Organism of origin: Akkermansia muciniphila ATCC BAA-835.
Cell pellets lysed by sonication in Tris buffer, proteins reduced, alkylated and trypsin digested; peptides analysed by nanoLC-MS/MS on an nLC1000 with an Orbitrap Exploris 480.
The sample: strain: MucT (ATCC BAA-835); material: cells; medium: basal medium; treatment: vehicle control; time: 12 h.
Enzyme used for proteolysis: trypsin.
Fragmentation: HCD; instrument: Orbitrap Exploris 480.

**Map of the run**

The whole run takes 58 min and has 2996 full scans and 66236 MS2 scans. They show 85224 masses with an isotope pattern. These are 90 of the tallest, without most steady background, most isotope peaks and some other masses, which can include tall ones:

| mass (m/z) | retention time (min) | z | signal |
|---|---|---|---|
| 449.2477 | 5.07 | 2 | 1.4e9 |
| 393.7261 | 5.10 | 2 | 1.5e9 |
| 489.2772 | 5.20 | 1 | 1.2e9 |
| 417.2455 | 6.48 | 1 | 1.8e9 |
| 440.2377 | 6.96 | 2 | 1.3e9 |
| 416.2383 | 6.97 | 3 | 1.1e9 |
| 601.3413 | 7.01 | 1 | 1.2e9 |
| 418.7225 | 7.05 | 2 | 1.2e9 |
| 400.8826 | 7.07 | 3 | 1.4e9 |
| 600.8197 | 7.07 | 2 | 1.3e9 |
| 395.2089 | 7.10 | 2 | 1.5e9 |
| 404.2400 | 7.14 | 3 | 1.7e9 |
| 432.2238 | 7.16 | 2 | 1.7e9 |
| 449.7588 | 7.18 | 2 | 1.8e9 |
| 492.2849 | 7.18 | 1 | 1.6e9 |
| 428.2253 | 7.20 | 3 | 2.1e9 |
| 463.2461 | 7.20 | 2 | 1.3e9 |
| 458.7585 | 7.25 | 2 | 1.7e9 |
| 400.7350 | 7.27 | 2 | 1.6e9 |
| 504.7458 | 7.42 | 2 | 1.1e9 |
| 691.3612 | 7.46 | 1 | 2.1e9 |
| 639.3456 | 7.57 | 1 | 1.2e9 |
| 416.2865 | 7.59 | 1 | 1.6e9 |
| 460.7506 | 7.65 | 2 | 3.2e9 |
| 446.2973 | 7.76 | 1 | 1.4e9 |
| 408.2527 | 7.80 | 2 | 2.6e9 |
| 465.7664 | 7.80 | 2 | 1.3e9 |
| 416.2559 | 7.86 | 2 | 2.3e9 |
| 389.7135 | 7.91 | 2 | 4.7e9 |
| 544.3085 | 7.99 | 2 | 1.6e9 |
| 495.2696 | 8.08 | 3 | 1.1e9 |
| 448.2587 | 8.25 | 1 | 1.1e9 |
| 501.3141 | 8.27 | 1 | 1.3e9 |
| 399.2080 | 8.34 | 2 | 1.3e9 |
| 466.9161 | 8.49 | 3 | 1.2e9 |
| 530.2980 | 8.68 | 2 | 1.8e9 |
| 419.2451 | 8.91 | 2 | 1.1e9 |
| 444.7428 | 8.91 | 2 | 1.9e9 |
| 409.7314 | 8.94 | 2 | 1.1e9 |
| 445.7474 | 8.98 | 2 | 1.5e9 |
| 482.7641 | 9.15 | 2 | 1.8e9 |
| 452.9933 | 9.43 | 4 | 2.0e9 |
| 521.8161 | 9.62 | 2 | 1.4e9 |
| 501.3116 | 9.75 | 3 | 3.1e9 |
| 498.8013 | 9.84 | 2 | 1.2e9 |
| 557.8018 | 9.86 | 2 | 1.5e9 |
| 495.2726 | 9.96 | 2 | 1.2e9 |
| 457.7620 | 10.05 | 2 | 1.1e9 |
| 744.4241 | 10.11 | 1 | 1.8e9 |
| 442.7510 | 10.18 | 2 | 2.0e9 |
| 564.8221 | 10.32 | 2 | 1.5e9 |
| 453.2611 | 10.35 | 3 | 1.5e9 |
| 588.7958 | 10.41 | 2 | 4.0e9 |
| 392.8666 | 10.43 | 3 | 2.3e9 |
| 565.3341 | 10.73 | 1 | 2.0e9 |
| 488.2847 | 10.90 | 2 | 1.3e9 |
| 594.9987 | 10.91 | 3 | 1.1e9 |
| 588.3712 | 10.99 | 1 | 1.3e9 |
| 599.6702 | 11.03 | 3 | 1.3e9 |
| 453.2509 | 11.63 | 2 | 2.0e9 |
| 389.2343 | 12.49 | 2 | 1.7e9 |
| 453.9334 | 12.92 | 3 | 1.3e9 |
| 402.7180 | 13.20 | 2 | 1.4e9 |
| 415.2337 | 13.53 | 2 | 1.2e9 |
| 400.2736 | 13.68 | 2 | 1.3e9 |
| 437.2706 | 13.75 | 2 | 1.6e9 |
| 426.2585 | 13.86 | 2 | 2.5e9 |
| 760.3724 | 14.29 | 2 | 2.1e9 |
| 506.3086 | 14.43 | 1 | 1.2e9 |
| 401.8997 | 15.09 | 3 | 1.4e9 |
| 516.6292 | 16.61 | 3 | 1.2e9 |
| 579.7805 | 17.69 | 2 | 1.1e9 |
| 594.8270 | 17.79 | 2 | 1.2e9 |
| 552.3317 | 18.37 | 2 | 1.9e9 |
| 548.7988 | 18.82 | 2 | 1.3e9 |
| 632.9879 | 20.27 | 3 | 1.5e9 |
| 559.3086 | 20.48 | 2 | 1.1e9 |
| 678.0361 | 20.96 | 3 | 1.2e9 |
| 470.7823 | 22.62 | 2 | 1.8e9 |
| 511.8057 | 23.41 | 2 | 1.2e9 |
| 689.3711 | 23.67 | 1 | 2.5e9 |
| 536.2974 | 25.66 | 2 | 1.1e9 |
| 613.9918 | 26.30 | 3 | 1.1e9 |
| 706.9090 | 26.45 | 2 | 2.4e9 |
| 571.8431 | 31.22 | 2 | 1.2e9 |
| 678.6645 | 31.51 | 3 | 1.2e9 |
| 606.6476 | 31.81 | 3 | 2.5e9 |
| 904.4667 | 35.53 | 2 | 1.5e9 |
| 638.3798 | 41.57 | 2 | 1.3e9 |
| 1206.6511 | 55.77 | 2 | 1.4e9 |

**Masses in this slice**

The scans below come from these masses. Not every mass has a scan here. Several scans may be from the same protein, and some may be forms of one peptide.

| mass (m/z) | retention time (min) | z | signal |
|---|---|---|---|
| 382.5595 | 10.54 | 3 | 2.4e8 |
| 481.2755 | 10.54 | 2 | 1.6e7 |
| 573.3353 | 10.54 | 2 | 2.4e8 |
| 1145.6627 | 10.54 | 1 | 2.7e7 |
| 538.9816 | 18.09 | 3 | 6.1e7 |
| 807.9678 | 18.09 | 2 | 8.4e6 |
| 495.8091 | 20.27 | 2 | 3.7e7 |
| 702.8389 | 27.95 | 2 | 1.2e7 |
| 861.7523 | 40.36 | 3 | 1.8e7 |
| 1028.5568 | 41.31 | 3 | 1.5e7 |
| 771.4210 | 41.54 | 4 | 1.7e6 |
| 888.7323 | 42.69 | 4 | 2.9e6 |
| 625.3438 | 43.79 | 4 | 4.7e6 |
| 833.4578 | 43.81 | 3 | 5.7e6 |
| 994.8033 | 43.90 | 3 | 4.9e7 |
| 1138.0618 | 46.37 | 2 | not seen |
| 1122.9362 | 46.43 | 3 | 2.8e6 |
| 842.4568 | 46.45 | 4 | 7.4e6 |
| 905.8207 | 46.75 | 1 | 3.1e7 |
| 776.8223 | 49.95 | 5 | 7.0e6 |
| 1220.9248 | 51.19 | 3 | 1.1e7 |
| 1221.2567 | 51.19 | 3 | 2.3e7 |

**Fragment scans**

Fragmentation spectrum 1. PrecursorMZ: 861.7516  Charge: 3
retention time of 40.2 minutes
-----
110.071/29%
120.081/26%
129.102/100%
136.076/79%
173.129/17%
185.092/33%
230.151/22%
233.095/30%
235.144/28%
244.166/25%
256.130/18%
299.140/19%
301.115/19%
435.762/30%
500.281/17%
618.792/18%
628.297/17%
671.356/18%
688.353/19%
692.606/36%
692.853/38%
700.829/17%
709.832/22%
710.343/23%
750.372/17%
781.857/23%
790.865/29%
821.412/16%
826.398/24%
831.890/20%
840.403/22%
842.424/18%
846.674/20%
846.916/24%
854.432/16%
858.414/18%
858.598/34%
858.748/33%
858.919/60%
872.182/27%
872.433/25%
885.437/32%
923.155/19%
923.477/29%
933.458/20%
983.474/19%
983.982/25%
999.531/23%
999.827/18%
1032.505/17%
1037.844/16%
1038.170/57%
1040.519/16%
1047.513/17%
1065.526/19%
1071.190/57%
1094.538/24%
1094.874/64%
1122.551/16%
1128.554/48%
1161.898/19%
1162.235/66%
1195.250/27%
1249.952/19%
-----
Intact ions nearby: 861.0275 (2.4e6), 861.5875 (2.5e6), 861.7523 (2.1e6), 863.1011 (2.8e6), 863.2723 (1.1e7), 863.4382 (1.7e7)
Shortlist: unassigned

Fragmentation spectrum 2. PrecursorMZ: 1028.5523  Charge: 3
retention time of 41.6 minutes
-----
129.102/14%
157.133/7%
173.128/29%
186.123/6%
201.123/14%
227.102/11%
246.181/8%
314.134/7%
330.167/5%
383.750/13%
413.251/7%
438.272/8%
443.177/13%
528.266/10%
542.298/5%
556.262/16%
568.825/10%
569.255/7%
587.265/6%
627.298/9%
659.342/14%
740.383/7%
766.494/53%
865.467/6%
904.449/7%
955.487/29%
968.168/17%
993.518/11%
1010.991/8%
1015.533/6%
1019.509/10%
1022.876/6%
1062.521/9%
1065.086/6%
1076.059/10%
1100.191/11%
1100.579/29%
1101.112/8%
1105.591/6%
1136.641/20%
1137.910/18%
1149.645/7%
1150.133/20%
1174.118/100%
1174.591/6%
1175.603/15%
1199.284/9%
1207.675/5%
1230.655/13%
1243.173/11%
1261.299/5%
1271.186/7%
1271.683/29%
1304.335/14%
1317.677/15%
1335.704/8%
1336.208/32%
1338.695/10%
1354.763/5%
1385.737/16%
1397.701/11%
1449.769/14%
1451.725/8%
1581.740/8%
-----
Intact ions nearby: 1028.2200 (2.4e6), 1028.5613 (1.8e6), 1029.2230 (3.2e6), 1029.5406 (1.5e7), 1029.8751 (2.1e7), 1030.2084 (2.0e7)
Shortlist:
- GKGAVEGWVAVVRPGN(deam)ILFEVGGVTESQAR, 75%
Source protein: Large ribosomal subunit protein uL16 (rplP, B2UMT2), if the peptide is right
Fragment assignments: 186.123 (b2), 330.167 (internal-VTE), 413.251 (b5), 542.298 (b6), 904.449 (y9), 955.487 (b10), 1015.533 (y19^2+), 1022.876 (prec-NH3^3+), 1065.086 (y20^2+), 1100.579 (y21^2+), 1150.133 (y22^2+), 1243.173 (y23^2+), 1271.683 (y24^2+), 1336.208 (y25^2+), 1385.737 (y26^2+), 1449.769 (y28^2+)

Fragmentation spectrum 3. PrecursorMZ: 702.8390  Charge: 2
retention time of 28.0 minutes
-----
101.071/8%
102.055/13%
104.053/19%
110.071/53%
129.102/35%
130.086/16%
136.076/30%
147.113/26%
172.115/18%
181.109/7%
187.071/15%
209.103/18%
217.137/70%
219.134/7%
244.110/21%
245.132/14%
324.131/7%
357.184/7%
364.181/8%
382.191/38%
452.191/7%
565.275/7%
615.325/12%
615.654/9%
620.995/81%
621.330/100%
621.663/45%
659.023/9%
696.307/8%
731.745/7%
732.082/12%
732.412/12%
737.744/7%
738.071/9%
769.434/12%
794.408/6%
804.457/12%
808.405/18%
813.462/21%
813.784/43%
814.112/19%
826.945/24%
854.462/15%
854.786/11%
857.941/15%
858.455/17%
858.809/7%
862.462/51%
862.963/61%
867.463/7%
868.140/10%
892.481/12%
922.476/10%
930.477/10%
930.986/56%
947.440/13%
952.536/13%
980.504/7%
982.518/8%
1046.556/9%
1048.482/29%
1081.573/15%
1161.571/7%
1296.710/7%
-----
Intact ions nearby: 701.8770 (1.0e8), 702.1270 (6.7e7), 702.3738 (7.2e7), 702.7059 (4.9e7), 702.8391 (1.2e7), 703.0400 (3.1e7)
Shortlist:
- GWITNNQIEACR, 90%
Source protein: Large ribosomal subunit protein uL16 (rplP, B2UMT2)
Fragment assignments: 101.071 (immonium Q), 102.055 (immonium E), 244.110 (b2), 947.440 (y8), 1048.482 (y9), 1161.571 (y10)
Likely also present: MIHADQLSKEFGRFQAVK (3+, m/z 702.37): 147.113 (y1), 245.132 (b2), 382.191 (b3), 952.536 (y8), 1081.573 (y9), 1296.710 (y11)

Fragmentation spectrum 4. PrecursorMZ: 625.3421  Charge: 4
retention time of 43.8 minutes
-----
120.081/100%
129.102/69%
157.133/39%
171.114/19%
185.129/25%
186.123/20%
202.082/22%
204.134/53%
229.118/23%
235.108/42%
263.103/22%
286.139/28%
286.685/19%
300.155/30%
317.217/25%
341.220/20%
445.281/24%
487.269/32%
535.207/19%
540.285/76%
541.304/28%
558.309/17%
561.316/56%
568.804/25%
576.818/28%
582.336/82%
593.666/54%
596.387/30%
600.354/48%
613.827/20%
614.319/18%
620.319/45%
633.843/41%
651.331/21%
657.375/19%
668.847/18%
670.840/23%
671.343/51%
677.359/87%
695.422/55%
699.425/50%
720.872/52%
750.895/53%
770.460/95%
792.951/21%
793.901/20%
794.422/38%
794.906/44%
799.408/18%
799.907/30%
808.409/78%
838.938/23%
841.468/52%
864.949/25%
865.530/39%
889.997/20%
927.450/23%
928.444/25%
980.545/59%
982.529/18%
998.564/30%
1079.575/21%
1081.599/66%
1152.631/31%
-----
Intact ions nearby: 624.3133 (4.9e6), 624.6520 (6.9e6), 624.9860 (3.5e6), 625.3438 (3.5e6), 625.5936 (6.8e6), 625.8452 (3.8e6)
Shortlist:
- MKNILVAIDFSNATDAVIHQIGK, 99%
Source protein: Universal stress protein (Amuc_0071, B2ULC7)
Fragment assignments: 120.081 (immonium F), 129.102 (y1-H2O), 157.133 (internal-AI-CO), 171.114 (internal-VA), 185.129 (internal-AI), 186.123 (y2-H2O), 202.082 (internal-SN), 204.134 (y2), 229.118 (internal-ID), 235.108 (internal-FS), 263.103 (internal-DF), 286.139 (internal-DAV), 300.155 (internal-AID), 317.217 (y3), 341.220 (internal-NIL), 445.281 (y4), 487.269 (b4), 541.304 (y10^2+), 576.818 (y11^2+), 582.336 (y5), 600.354 (b5), 633.843 (y12^2+), 668.847 (y13-NH3^2+), 677.359 (y13^2+), 695.422 (y6), 699.425 (b6), 750.895 (y14^2+), 770.460 (b7), 799.408 (y15-H2O^2+), 799.907 (y15-H2O^2+ iso1), 808.409 (y15^2+), 864.949 (y16^2+), 865.530 (y8), 980.545 (y9), 998.564 (b9), 1081.599 (y10), 1152.631 (y11)

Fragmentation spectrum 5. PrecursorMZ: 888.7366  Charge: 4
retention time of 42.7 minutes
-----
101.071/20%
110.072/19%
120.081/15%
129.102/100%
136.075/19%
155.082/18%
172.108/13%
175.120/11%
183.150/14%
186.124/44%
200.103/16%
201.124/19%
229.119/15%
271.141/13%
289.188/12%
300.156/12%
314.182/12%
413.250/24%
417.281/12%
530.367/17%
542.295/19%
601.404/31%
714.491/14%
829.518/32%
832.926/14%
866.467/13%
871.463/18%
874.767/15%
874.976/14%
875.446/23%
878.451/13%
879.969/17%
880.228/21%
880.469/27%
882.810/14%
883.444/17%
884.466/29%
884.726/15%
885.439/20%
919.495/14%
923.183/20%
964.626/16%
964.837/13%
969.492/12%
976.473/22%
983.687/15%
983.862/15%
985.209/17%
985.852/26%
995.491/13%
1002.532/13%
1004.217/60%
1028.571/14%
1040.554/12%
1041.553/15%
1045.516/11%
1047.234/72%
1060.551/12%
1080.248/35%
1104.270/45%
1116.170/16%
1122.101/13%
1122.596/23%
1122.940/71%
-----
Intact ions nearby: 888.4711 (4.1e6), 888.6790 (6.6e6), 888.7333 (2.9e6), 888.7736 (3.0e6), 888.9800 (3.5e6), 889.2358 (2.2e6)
Shortlist:
- GKGAVEGWVAVVRPGNILFEVGGVTESQAREALR, 90%
Source protein: Large ribosomal subunit protein uL16 (rplP, B2UMT2)
Fragment assignments: 101.071 (immonium Q), 120.081 (immonium F), 175.120 (y1), 186.124 (b2), 300.156 (b7^2+), 314.182 (b4), 413.250 (b5), 542.295 (b6), 866.467 (y24^3+), 884.466 (b9), 923.183 (y26^3+), 985.209 (y27^3+), 1004.217 (y28^3+), 1040.554 (b20^2+), 1041.553 (y9-H2O), 1047.234 (y29^3+), 1080.248 (y30^3+), 1122.101 (y21^2+), 1122.596 (y21^2+ iso1), 1122.940 (y32^3+)

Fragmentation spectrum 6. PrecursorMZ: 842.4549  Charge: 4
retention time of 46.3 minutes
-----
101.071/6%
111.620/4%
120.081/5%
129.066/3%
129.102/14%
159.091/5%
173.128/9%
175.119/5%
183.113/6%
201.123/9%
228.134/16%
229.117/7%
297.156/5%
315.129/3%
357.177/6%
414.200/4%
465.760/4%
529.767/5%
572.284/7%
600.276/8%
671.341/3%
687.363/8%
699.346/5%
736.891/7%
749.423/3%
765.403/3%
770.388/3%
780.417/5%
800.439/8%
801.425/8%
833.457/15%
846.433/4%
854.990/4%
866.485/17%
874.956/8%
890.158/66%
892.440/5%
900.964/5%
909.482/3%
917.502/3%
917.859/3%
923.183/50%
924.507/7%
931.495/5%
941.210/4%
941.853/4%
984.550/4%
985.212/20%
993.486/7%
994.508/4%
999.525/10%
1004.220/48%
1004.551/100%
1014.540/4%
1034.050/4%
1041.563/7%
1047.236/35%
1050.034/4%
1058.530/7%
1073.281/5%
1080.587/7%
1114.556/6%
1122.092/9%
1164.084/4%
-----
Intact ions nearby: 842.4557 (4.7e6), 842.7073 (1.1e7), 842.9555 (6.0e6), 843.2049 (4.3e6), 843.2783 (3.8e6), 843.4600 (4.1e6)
Compared with scan 5, the neutral mass is about 185.13 Da lighter. Recurring here: that scan's y1, y21^2+, y24^3+, y26^3+, y27^3+, y28^3+ and y29^3+. Shifted by that mass: that scan's b6 to 357.177 (b4 here), b9 to 699.346 (b7 here).
Shortlist:
- GAVEGWVAVVRPGNILFEVGGVTESQAREALR, 99%
Source protein: Large ribosomal subunit protein uL16 (rplP, B2UMT2)
Fragment assignments: 101.071 (a2), 120.081 (immonium F), 129.066 (b2), 159.091 (immonium W), 173.128 (internal-VT-CO), 175.119 (y1), 183.113 (internal-VT-H2O), 201.123 (internal-VT), 228.134 (b3), 357.177 (b4), 414.200 (b5), 465.760 (y8^2+), 572.284 (y10-NH3^2+), 600.276 (b6), 687.363 (y13^2+), 699.346 (b7), 736.891 (y14^2+), 770.388 (b8), 800.439 (y22^3+), 801.425 (y15^2+), 833.457 (y23^3+), 866.485 (y24^3+), 874.956 (y16^2+), 890.158 (y25^3+), 923.183 (y26^3+), 931.495 (y17^2+), 985.212 (y27^3+), 1004.220 (y28^3+), 1004.551 (y28^3+ iso1), 1041.563 (y9-H2O), 1047.236 (y29^3+), 1122.092 (y21^2+)

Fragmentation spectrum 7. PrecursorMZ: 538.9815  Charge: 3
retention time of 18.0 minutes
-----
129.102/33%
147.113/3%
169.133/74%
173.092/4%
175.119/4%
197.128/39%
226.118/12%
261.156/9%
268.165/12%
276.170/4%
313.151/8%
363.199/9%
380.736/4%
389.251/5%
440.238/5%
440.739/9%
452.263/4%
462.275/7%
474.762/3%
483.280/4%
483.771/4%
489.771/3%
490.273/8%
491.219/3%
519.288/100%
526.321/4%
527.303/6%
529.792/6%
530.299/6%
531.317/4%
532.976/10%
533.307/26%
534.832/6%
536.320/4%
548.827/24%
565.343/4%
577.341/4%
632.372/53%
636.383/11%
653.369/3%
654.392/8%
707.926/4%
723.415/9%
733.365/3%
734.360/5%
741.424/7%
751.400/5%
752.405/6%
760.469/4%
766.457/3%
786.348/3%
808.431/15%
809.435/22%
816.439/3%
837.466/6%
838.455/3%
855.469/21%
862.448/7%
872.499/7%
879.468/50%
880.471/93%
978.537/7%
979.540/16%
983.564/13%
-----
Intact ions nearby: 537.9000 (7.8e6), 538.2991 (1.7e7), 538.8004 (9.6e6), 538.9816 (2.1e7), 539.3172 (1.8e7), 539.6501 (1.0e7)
Shortlist:
- EALRLASNKLGVSTR, 99%
Source protein: Large ribosomal subunit protein uL16 (rplP, B2UMT2)
Fragment assignments: 173.092 (a2), 175.119 (y1), 276.170 (y2), 363.199 (y3), 380.736 (y7^2+), 452.263 (b4-H2O), 483.280 (b9-H2O^2+), 483.771 (b9-NH3^2+), 519.288 (y5), 532.976 (prec-H2O^3+), 533.307 (prec-NH3^3+), 548.827 (b10^2+), 565.343 (b5-H2O), 577.341 (b11^2+), 632.372 (y6), 636.383 (b6-H2O), 654.392 (b6), 707.926 (y13^2+), 723.415 (b7-H2O), 741.424 (b7), 760.469 (y7), 837.466 (b8-H2O), 855.469 (b8), 983.564 (b9)

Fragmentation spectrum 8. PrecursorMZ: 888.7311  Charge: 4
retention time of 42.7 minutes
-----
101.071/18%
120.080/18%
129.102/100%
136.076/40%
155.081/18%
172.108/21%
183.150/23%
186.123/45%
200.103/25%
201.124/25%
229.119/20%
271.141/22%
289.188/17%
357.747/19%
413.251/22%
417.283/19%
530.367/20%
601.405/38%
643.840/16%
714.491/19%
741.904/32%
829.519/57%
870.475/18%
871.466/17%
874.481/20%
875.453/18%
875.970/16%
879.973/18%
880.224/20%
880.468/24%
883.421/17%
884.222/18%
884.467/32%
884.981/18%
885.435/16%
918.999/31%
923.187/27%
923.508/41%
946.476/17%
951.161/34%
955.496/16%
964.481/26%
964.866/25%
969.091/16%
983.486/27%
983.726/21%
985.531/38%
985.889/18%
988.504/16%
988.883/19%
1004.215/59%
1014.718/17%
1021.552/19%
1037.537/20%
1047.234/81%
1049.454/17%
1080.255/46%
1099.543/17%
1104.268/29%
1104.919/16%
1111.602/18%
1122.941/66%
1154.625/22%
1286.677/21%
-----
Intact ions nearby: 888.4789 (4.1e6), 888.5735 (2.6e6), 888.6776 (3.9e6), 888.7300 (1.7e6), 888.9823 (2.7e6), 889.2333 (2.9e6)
The same precursor as scan 5 and at about the same time. The peaks in common include that scan's b2, b5, b9, y26^3+, y28^3+, y29^3+, y30^3+ and y32^3+.
Shortlist:
- GKGAVEGWVAVVRPGNILFEVGGVTESQAREALR, 60%
Source protein: Large ribosomal subunit protein uL16 (rplP, B2UMT2), if the peptide is right
Fragment assignments: 101.071 (immonium Q), 120.080 (immonium F), 186.123 (b2), 413.251 (b5), 874.481 (y33^4+), 884.222 (prec-H2O^4+), 884.467 (b9), 923.187 (y26^3+), 955.496 (b10), 1004.215 (y28^3+), 1037.537 (b11-NH3), 1047.234 (y29^3+), 1080.255 (y30^3+), 1122.941 (y32^3+)

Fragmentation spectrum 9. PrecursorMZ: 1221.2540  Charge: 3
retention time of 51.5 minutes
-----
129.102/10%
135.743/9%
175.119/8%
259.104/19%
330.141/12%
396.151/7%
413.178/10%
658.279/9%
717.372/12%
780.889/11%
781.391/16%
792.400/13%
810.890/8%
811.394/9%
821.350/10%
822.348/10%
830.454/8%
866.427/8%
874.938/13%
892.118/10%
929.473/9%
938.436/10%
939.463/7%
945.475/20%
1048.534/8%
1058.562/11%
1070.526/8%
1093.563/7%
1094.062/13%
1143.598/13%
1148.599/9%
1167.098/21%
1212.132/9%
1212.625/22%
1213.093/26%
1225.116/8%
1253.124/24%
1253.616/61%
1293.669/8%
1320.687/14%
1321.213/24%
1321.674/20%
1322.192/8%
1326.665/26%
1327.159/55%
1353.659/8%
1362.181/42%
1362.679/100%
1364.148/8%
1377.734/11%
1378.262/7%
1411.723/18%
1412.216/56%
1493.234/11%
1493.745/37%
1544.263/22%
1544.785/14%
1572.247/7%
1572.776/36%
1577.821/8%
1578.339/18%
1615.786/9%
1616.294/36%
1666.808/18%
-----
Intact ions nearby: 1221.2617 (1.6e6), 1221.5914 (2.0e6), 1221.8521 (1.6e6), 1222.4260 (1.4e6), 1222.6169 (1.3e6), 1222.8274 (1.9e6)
Shortlist:
- SGNATSGTYVAFGDFGLQVLDRGWITNN(deam)QIEACR, 30%
- SGNATSGTYVAFGDFGLQVLDRGWITN(deam)NQIEACR, 25%
- SGNATSGTYVAFGDFGLQVLDRGWITNNQ(deam)IEACR, 20%
- SGNATSGTYVAFGDFGLQ(deam)VLDRGWITNNQIEACR, 10%
Source protein: Large ribosomal subunit protein uL16 (rplP, B2UMT2)
Fragment assignments under the best match: 175.119 (y1), 259.104 (b3), 330.141 (b4), 413.178 (b5-H2O), 658.279 (b8-H2O), 781.391 (y13^2+), 821.350 (b9-H2O), 822.348 (b9-NH3), 938.436 (b10), 1094.062 (y19^2+), 1225.116 (y21^2+), 1253.616 (y22^2+), 1327.159 (y23^2+), 1353.659 (y24-H2O^2+), 1362.679 (y24^2+), 1412.216 (y25^2+), 1493.745 (y26^2+), 1544.263 (y27^2+), 1572.776 (y28^2+), 1616.294 (y29^2+), 1666.808 (y30^2+)

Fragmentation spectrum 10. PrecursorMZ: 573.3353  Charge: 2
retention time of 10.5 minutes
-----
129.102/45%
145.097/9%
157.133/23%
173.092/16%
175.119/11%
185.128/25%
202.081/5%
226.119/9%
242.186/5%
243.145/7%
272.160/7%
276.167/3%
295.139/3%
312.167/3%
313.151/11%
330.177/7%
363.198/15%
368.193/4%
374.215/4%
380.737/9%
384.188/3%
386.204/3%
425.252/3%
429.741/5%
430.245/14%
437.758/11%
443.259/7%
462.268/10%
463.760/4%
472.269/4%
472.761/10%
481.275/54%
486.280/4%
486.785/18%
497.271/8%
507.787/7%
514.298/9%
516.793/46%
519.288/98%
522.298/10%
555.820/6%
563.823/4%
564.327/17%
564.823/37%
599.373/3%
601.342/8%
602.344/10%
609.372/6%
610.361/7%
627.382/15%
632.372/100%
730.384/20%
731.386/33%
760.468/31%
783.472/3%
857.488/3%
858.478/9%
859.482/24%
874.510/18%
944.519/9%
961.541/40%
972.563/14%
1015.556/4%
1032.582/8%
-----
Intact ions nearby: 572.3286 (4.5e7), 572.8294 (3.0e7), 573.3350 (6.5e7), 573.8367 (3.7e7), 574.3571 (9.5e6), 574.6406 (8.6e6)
Compared with scan 7, this peptide measures about 469.27 Da lighter. The peaks in common include that scan's y1, y2, y3, y5, y6, y7 and y7^2+. Shifted by that mass: scan 7's b6 to 185.128 (b2 here), b7 to 272.160 (b3 here), b8 to 386.204 (b4 here), b9 to 514.298 (b5 here).
Shortlist:
- LASNKLGVSTR, 99%
Source protein: Large ribosomal subunit protein uL16 (rplP, B2UMT2)
Fragment assignments: 157.133 (a2), 175.119 (y1), 185.128 (b2), 202.081 (internal-SN), 242.186 (internal-KL), 243.145 (internal-NK), 272.160 (b3), 276.167 (y2), 312.167 (internal-SNK-H2O), 330.177 (internal-SNK), 363.198 (y3), 368.193 (b4-H2O), 380.737 (y7^2+), 386.204 (b4), 437.758 (y8^2+), 443.259 (internal-SNKL), 462.268 (y4), 472.269 (y9-H2O^2+), 472.761 (y9-NH3^2+), 481.275 (y9^2+), 486.280 (b10^2+), 497.271 (b5-NH3), 507.787 (y10-H2O^2+), 514.298 (b5), 516.793 (y10^2+), 519.288 (y5), 564.327 (prec-H2O^2+), 564.823 (prec-NH3^2+), 609.372 (b6-H2O), 610.361 (b6-NH3), 627.382 (b6), 632.372 (y6), 760.468 (y7), 783.472 (b8), 857.488 (y8-NH3), 874.510 (y8), 944.519 (y9-NH3), 961.541 (y9), 1015.556 (y10-NH3), 1032.582 (y10)

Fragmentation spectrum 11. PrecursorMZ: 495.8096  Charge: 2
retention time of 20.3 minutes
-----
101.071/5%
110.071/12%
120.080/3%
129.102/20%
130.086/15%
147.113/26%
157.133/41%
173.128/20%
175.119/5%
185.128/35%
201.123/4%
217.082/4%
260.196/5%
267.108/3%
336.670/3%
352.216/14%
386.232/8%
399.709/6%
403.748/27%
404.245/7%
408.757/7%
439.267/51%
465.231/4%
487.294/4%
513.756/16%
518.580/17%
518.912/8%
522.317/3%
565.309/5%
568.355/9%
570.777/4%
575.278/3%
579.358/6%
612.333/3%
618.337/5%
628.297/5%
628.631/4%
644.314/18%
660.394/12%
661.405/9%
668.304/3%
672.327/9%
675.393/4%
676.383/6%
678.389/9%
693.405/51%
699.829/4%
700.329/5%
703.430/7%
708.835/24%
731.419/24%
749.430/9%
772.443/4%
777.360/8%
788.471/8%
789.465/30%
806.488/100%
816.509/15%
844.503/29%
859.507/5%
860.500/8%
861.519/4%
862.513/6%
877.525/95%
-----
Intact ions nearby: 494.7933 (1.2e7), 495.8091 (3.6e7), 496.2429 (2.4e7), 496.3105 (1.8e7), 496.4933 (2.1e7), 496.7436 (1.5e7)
Shortlist:
- IAINRYLK, 99%
Source protein: Large ribosomal subunit protein uL16 (rplP, B2UMT2)
Fragment assignments: 129.102 (y1-H2O), 130.086 (y1-NH3), 147.113 (y1), 157.133 (a2), 185.128 (b2), 260.196 (y2), 403.748 (y6^2+), 439.267 (y7^2+), 487.294 (prec-NH3^2+), 568.355 (b5), 579.358 (y4), 676.383 (y5-NH3), 693.405 (y5), 703.430 (a6), 731.419 (b6), 789.465 (y6-NH3), 806.488 (y6), 816.509 (a7), 844.503 (b7), 860.500 (y7-NH3), 877.525 (y7)

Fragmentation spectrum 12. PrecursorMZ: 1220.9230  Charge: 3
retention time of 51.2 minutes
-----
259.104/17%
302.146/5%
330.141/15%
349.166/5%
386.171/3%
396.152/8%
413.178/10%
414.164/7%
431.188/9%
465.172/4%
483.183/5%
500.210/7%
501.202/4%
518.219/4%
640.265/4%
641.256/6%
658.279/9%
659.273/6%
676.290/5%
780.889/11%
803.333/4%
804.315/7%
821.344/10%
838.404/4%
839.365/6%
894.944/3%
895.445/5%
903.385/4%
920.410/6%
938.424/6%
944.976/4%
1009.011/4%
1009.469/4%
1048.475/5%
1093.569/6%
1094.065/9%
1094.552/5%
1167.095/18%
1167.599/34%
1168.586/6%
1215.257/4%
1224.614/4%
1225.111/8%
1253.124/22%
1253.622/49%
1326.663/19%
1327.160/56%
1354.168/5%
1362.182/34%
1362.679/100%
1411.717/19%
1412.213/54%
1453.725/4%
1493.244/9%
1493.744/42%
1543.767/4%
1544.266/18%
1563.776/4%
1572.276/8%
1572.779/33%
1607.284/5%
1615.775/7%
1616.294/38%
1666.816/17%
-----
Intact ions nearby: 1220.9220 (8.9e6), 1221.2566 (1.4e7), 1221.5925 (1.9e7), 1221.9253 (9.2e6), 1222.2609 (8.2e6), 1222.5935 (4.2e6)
Shortlist:
- SGNATSGTYVAFGDFGLQVLDRGWITNNQIEACR, 99%
Source protein: Large ribosomal subunit protein uL16 (rplP, B2UMT2)
Fragment assignments: 259.104 (b3), 302.146 (a4), 330.141 (b4), 349.166 (y3), 413.178 (b5-H2O), 414.164 (b5-NH3), 431.188 (b5), 500.210 (b6-H2O), 501.202 (b6-NH3), 518.219 (b6), 658.279 (b8-H2O), 659.273 (b8-NH3), 676.290 (b8), 780.889 (y13^2+), 821.344 (b9-H2O), 838.404 (y14^2+), 839.365 (b9), 894.944 (y15^2+), 895.445 (y15^2+ iso1), 920.410 (b10-H2O), 938.424 (b10), 1009.469 (b11), 1048.475 (y9), 1093.569 (y19^2+), 1094.065 (y19^2+ iso1), 1167.095 (y20^2+), 1167.599 (y20^2+ iso1), 1215.257 (prec-NH3^3+), 1224.614 (y21^2+), 1225.111 (y21^2+ iso1), 1253.124 (y22^2+), 1253.622 (y22^2+ iso1), 1326.663 (y23^2+), 1327.160 (y23^2+ iso1), 1362.182 (y24^2+), 1362.679 (y24^2+ iso1), 1411.717 (y25^2+), 1412.213 (y25^2+ iso1), 1493.244 (y26^2+), 1543.767 (y27^2+), 1563.776 (y28-NH3^2+), 1572.276 (y28^2+), 1607.284 (y29-NH3^2+), 1615.775 (y29^2+)

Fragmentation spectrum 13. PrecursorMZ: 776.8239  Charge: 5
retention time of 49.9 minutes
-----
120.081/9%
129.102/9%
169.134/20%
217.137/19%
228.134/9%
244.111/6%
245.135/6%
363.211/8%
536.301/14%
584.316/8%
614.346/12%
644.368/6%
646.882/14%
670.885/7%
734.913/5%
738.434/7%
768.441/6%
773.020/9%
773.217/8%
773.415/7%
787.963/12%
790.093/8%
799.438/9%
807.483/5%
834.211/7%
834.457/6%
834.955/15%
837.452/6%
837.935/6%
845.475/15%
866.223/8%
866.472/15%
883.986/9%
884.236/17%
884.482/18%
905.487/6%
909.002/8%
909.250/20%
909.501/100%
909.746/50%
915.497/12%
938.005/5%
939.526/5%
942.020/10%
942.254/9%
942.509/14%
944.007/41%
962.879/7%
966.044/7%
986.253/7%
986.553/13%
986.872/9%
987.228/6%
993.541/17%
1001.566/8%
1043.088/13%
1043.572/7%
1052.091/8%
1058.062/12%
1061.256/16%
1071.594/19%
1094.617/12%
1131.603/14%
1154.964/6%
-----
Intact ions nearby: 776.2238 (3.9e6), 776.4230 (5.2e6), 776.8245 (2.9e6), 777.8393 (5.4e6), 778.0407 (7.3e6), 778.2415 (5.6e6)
Against scan 6, the neutral mass is about 513.29 Da heavier. Shared peaks include scan 6's b3. Moved by the same mass, divided by the ion's charge: that scan's y13^2+ to 944.007 (y18^2+ here), y14^2+ to 993.541 (y19^2+ here), y15^2+ to 1058.062 (y20^2+ here), y16^2+ to 1131.603 (y21^2+ here), y25^3+ to 1061.256 (y30^3+ here).
Shortlist:
- GAVEGWVAVVRPGNILFEVGGVTESQAREALRLASNK, 90%
Source protein: Large ribosomal subunit protein uL16 (rplP, B2UMT2)
Fragment assignments: 120.081 (immonium F), 129.102 (y1-H2O), 228.134 (b3), 773.217 (prec-H2O^5+), 773.415 (prec-NH3^5+), 837.452 (y15^2+), 915.497 (y17^2+), 944.007 (y18^2+), 993.541 (y19^2+), 1001.566 (y9), 1058.062 (y20^2+), 1061.256 (y30^3+), 1131.603 (y21^2+)

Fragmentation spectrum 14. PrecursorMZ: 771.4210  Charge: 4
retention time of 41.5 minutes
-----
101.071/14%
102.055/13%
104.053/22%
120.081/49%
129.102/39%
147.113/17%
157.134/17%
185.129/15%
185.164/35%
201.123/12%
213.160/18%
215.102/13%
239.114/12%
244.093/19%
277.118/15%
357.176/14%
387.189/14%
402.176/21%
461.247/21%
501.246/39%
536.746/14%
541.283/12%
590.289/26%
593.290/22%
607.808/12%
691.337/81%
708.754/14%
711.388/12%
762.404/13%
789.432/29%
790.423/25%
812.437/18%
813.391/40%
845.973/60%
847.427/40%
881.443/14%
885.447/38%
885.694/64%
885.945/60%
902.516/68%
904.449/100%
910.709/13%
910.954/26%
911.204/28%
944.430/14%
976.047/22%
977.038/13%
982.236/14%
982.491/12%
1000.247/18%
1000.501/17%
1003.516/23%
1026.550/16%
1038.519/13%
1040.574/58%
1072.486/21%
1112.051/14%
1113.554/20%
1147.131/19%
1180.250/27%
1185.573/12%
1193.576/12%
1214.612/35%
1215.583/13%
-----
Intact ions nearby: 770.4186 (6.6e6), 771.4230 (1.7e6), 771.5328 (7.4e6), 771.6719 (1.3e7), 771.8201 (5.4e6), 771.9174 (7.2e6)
Shortlist:
- GKGAVEGWVAVVRPGNILFEVGGVTESQAR, 90%
Source protein: Large ribosomal subunit protein uL16 (rplP, B2UMT2)
Fragment assignments: 101.071 (immonium Q), 102.055 (immonium E), 120.081 (immonium F), 357.176 (internal-GAVE), 387.189 (y7-NH3^2+), 461.247 (y4), 590.289 (y5), 691.337 (y6), 789.432 (b16^2+), 845.973 (b17^2+), 847.427 (y8), 902.516 (b18^2+), 904.449 (y9), 976.047 (b19^2+), 1003.516 (y10), 1040.574 (b20^2+), 1147.131 (b23^2+)

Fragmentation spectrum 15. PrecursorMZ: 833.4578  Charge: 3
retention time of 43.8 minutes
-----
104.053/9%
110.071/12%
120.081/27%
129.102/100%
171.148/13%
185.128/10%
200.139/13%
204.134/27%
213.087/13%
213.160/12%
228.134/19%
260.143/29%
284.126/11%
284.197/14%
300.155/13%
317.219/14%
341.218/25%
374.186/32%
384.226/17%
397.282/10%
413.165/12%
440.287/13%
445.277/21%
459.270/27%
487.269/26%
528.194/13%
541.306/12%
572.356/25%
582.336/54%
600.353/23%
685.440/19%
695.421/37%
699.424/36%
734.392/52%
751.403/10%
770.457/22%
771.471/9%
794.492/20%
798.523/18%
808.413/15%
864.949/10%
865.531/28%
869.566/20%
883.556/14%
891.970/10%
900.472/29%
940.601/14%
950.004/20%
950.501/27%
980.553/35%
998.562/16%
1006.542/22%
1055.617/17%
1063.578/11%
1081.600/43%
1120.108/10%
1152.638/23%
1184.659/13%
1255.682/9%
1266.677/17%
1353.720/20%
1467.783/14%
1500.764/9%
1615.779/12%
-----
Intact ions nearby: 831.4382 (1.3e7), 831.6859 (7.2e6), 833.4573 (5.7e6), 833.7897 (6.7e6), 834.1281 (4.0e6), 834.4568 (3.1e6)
The same neutral mass as scan 4, in a different charge state and at about the same time. The peaks in common include scan 4's y6, y8, y9, y10, y10^2+, y11, y15^2+ and y16^2+.
Shortlist:
- MKNILVAIDFSNATDAVIHQIGK, 99%
Source protein: Universal stress protein (Amuc_0071, B2ULC7)
Fragment assignments: 104.053 (immonium M), 110.071 (immonium H), 120.081 (immonium F), 129.102 (y1-H2O), 185.128 (internal-AI), 200.139 (internal-NI-CO), 204.134 (y2), 213.160 (internal-LV), 228.134 (internal-NI), 260.143 (b2), 284.197 (internal-LVA), 300.155 (internal-AID), 317.219 (y3), 341.218 (internal-NIL), 374.186 (b3), 397.282 (internal-ILVA), 440.287 (internal-NILV), 445.277 (y4), 487.269 (b4), 541.306 (y10^2+), 572.356 (a5), 582.336 (y5), 600.353 (b5), 695.421 (y6), 699.424 (b6), 770.457 (b7), 794.492 (y7), 808.413 (y15^2+), 864.949 (y16^2+), 865.531 (y8), 883.556 (b8), 900.472 (y17^2+), 950.004 (y18^2+), 950.501 (b18-NH3^2+), 980.553 (y9), 998.562 (b9), 1006.542 (y19^2+), 1063.578 (y10-H2O), 1081.600 (y10), 1120.108 (y21^2+), 1152.638 (y11), 1266.677 (y12), 1353.720 (y13), 1500.764 (y14)
Likely also present: VVPDAEDAALLLANVR (2+, m/z 833.46): 459.270 (y4), 685.440 (y6), 798.523 (y7), 940.601 (y9), 1055.617 (y10), 1184.659 (y11), 1467.783 (y14)

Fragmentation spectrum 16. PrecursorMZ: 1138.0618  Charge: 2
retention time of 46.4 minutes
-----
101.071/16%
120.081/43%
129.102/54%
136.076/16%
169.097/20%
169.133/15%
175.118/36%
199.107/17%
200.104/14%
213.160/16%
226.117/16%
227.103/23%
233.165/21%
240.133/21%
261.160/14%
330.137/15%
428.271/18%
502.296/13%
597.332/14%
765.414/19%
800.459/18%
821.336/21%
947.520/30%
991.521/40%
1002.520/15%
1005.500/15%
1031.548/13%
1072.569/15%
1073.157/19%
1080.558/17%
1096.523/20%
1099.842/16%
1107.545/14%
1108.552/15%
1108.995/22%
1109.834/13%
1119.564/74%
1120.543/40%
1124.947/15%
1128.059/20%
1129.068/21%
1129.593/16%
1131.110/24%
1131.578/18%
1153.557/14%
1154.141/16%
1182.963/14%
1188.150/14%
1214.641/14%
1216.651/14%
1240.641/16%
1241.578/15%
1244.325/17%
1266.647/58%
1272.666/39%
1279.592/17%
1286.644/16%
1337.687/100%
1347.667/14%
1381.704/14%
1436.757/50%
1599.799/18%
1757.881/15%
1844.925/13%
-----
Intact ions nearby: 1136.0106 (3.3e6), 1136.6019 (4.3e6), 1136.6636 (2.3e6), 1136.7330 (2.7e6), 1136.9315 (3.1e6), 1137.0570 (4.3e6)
Shortlist:
- SGNATSGTYVAFGDFGLQVLDR, 90%
Source protein: Large ribosomal subunit protein uL16 (rplP, B2UMT2)
Fragment assignments: 101.071 (immonium Q), 120.081 (immonium F), 136.076 (immonium Y), 175.118 (y1), 330.137 (b4), 502.296 (y4), 800.459 (y7), 821.336 (b9-H2O), 947.520 (y8), 1119.564 (y10), 1129.068 (prec-H2O^2+), 1266.647 (y11), 1337.687 (y12), 1436.757 (y13), 1599.799 (y14), 1757.881 (y16), 1844.925 (y17)

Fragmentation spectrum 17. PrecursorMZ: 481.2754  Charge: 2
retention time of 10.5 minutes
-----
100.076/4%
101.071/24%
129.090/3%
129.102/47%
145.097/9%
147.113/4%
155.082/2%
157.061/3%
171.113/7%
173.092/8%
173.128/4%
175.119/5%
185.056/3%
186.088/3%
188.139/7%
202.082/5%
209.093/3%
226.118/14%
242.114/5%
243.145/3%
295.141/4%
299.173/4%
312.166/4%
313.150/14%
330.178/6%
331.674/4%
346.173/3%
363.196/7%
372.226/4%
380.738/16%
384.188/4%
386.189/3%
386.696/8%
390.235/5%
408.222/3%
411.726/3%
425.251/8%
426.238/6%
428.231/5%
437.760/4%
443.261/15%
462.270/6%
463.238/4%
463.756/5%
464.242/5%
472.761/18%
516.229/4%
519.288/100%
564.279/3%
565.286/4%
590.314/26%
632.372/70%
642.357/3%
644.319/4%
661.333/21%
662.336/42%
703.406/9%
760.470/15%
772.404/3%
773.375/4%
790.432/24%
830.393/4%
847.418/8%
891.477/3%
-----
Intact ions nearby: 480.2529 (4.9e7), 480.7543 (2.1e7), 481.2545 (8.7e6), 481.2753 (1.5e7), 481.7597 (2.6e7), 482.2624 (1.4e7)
Against scan 10, this peptide measures about 184.12 Da lighter. The two peak together, so the shorter may have broken off the longer in the ion source. The peaks in common include scan 10's y1, y3, y4, y5, y6, y7, y7^2+ and y8^2+. Moved by the same mass: that scan's b4 to 202.082 (b2 here), b5 to 330.178 (b3 here), b6 to 443.261 (b4 here).
Shortlist:
- SNKLGVSTR, 99%
Source protein: Large ribosomal subunit protein uL16 (rplP, B2UMT2)
Fragment assignments: 171.113 (internal-LG), 175.119 (y1), 185.056 (b2-NH3), 202.082 (b2), 243.145 (internal-NK), 312.166 (b3-H2O), 313.150 (b3-NH3), 330.178 (b3), 346.173 (y3-NH3), 363.196 (y3), 372.226 (y7-NH3^2+), 380.738 (y7^2+), 425.251 (b4-H2O), 426.238 (b4-NH3), 437.760 (y8^2+), 443.261 (b4), 462.270 (y4), 472.761 (prec-NH3^2+), 519.288 (y5), 632.372 (y6), 760.470 (y7)

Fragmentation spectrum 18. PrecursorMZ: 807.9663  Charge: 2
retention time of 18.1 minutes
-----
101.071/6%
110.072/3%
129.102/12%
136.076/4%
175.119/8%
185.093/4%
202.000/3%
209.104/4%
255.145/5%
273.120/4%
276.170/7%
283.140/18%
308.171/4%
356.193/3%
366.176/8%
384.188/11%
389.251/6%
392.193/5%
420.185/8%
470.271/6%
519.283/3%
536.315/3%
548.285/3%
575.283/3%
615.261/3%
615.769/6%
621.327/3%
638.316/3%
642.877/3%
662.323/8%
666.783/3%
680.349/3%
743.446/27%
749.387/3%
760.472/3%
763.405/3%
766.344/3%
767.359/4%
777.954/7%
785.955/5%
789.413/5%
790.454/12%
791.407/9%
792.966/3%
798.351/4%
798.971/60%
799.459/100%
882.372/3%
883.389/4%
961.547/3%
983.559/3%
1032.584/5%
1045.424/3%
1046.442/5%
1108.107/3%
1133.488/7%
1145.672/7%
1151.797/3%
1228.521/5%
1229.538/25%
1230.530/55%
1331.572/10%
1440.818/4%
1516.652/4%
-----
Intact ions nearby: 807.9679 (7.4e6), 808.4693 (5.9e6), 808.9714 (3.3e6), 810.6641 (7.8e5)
The same neutral mass as scan 7, at another charge and at about the same time. Recurring here: that scan's b9, y1, y2, y5 and y7.
Shortlist:
- EALRLASNKLGVSTR, 99%
Source protein: Large ribosomal subunit protein uL16 (rplP, B2UMT2)
Fragment assignments: 175.119 (y1), 273.120 (internal-ASN), 276.170 (y2), 470.271 (b4), 519.283 (y5), 642.877 (y12-NH3^2+), 743.446 (y14^2+), 760.472 (y7), 798.971 (prec-H2O^2+), 799.459 (prec-NH3^2+), 961.547 (y9), 983.559 (b9), 1032.584 (y10), 1145.672 (y11), 1440.818 (b14)

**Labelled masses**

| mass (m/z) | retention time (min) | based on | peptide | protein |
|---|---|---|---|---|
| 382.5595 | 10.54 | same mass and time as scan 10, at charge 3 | LASNKLGVSTR | rplP |
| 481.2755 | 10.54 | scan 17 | SNKLGVSTR | rplP |
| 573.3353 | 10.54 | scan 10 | LASNKLGVSTR | rplP |
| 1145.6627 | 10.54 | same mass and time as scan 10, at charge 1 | LASNKLGVSTR | rplP |
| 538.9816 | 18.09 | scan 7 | EALRLASNKLGVSTR | rplP |
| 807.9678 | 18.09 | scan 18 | EALRLASNKLGVSTR | rplP |
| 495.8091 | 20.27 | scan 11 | IAINRYLK | rplP |
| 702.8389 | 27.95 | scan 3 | GWITNNQIEACR | rplP |
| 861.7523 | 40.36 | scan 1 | not assigned | - |
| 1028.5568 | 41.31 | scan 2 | GKGAVEGWVAVVRPGN(deam)ILFEVGGVTESQAR (uncertain) | rplP, if the peptide is right |
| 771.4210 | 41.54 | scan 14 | GKGAVEGWVAVVRPGNILFEVGGVTESQAR | rplP |
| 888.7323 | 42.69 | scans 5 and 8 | GKGAVEGWVAVVRPGNILFEVGGVTESQAREALR | rplP |
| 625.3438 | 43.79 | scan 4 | MKNILVAIDFSNATDAVIHQIGK | Universal stress protein (B2ULC7) |
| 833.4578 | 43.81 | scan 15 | MKNILVAIDFSNATDAVIHQIGK | Universal stress protein (B2ULC7) |
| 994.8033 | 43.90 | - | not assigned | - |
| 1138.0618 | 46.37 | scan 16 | SGNATSGTYVAFGDFGLQVLDR | rplP |
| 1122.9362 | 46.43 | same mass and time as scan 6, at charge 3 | GAVEGWVAVVRPGNILFEVGGVTESQAREALR | rplP |
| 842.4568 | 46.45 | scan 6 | GAVEGWVAVVRPGNILFEVGGVTESQAREALR | rplP |
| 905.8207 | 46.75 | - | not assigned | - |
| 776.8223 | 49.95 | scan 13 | GAVEGWVAVVRPGNILFEVGGVTESQAREALRLASNK | rplP |
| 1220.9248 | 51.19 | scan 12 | SGNATSGTYVAFGDFGLQVLDRGWITNNQIEACR | rplP |
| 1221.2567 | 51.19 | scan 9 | SGNATSGTYVAFGDFGLQVLDRGWITNN(deam)QIEACR (site uncertain) | rplP |

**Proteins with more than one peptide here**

- Scans 3, 5, 6, 7, 9, 10, 11, 12, 13, 14, 16, 17 and 18: 11 peptides of Large ribosomal subunit protein uL16 (rplP, B2UMT2). These scans cover residues 19-60 and 87-131 of its 140 residues. Scans 2 and 8 may belong here too.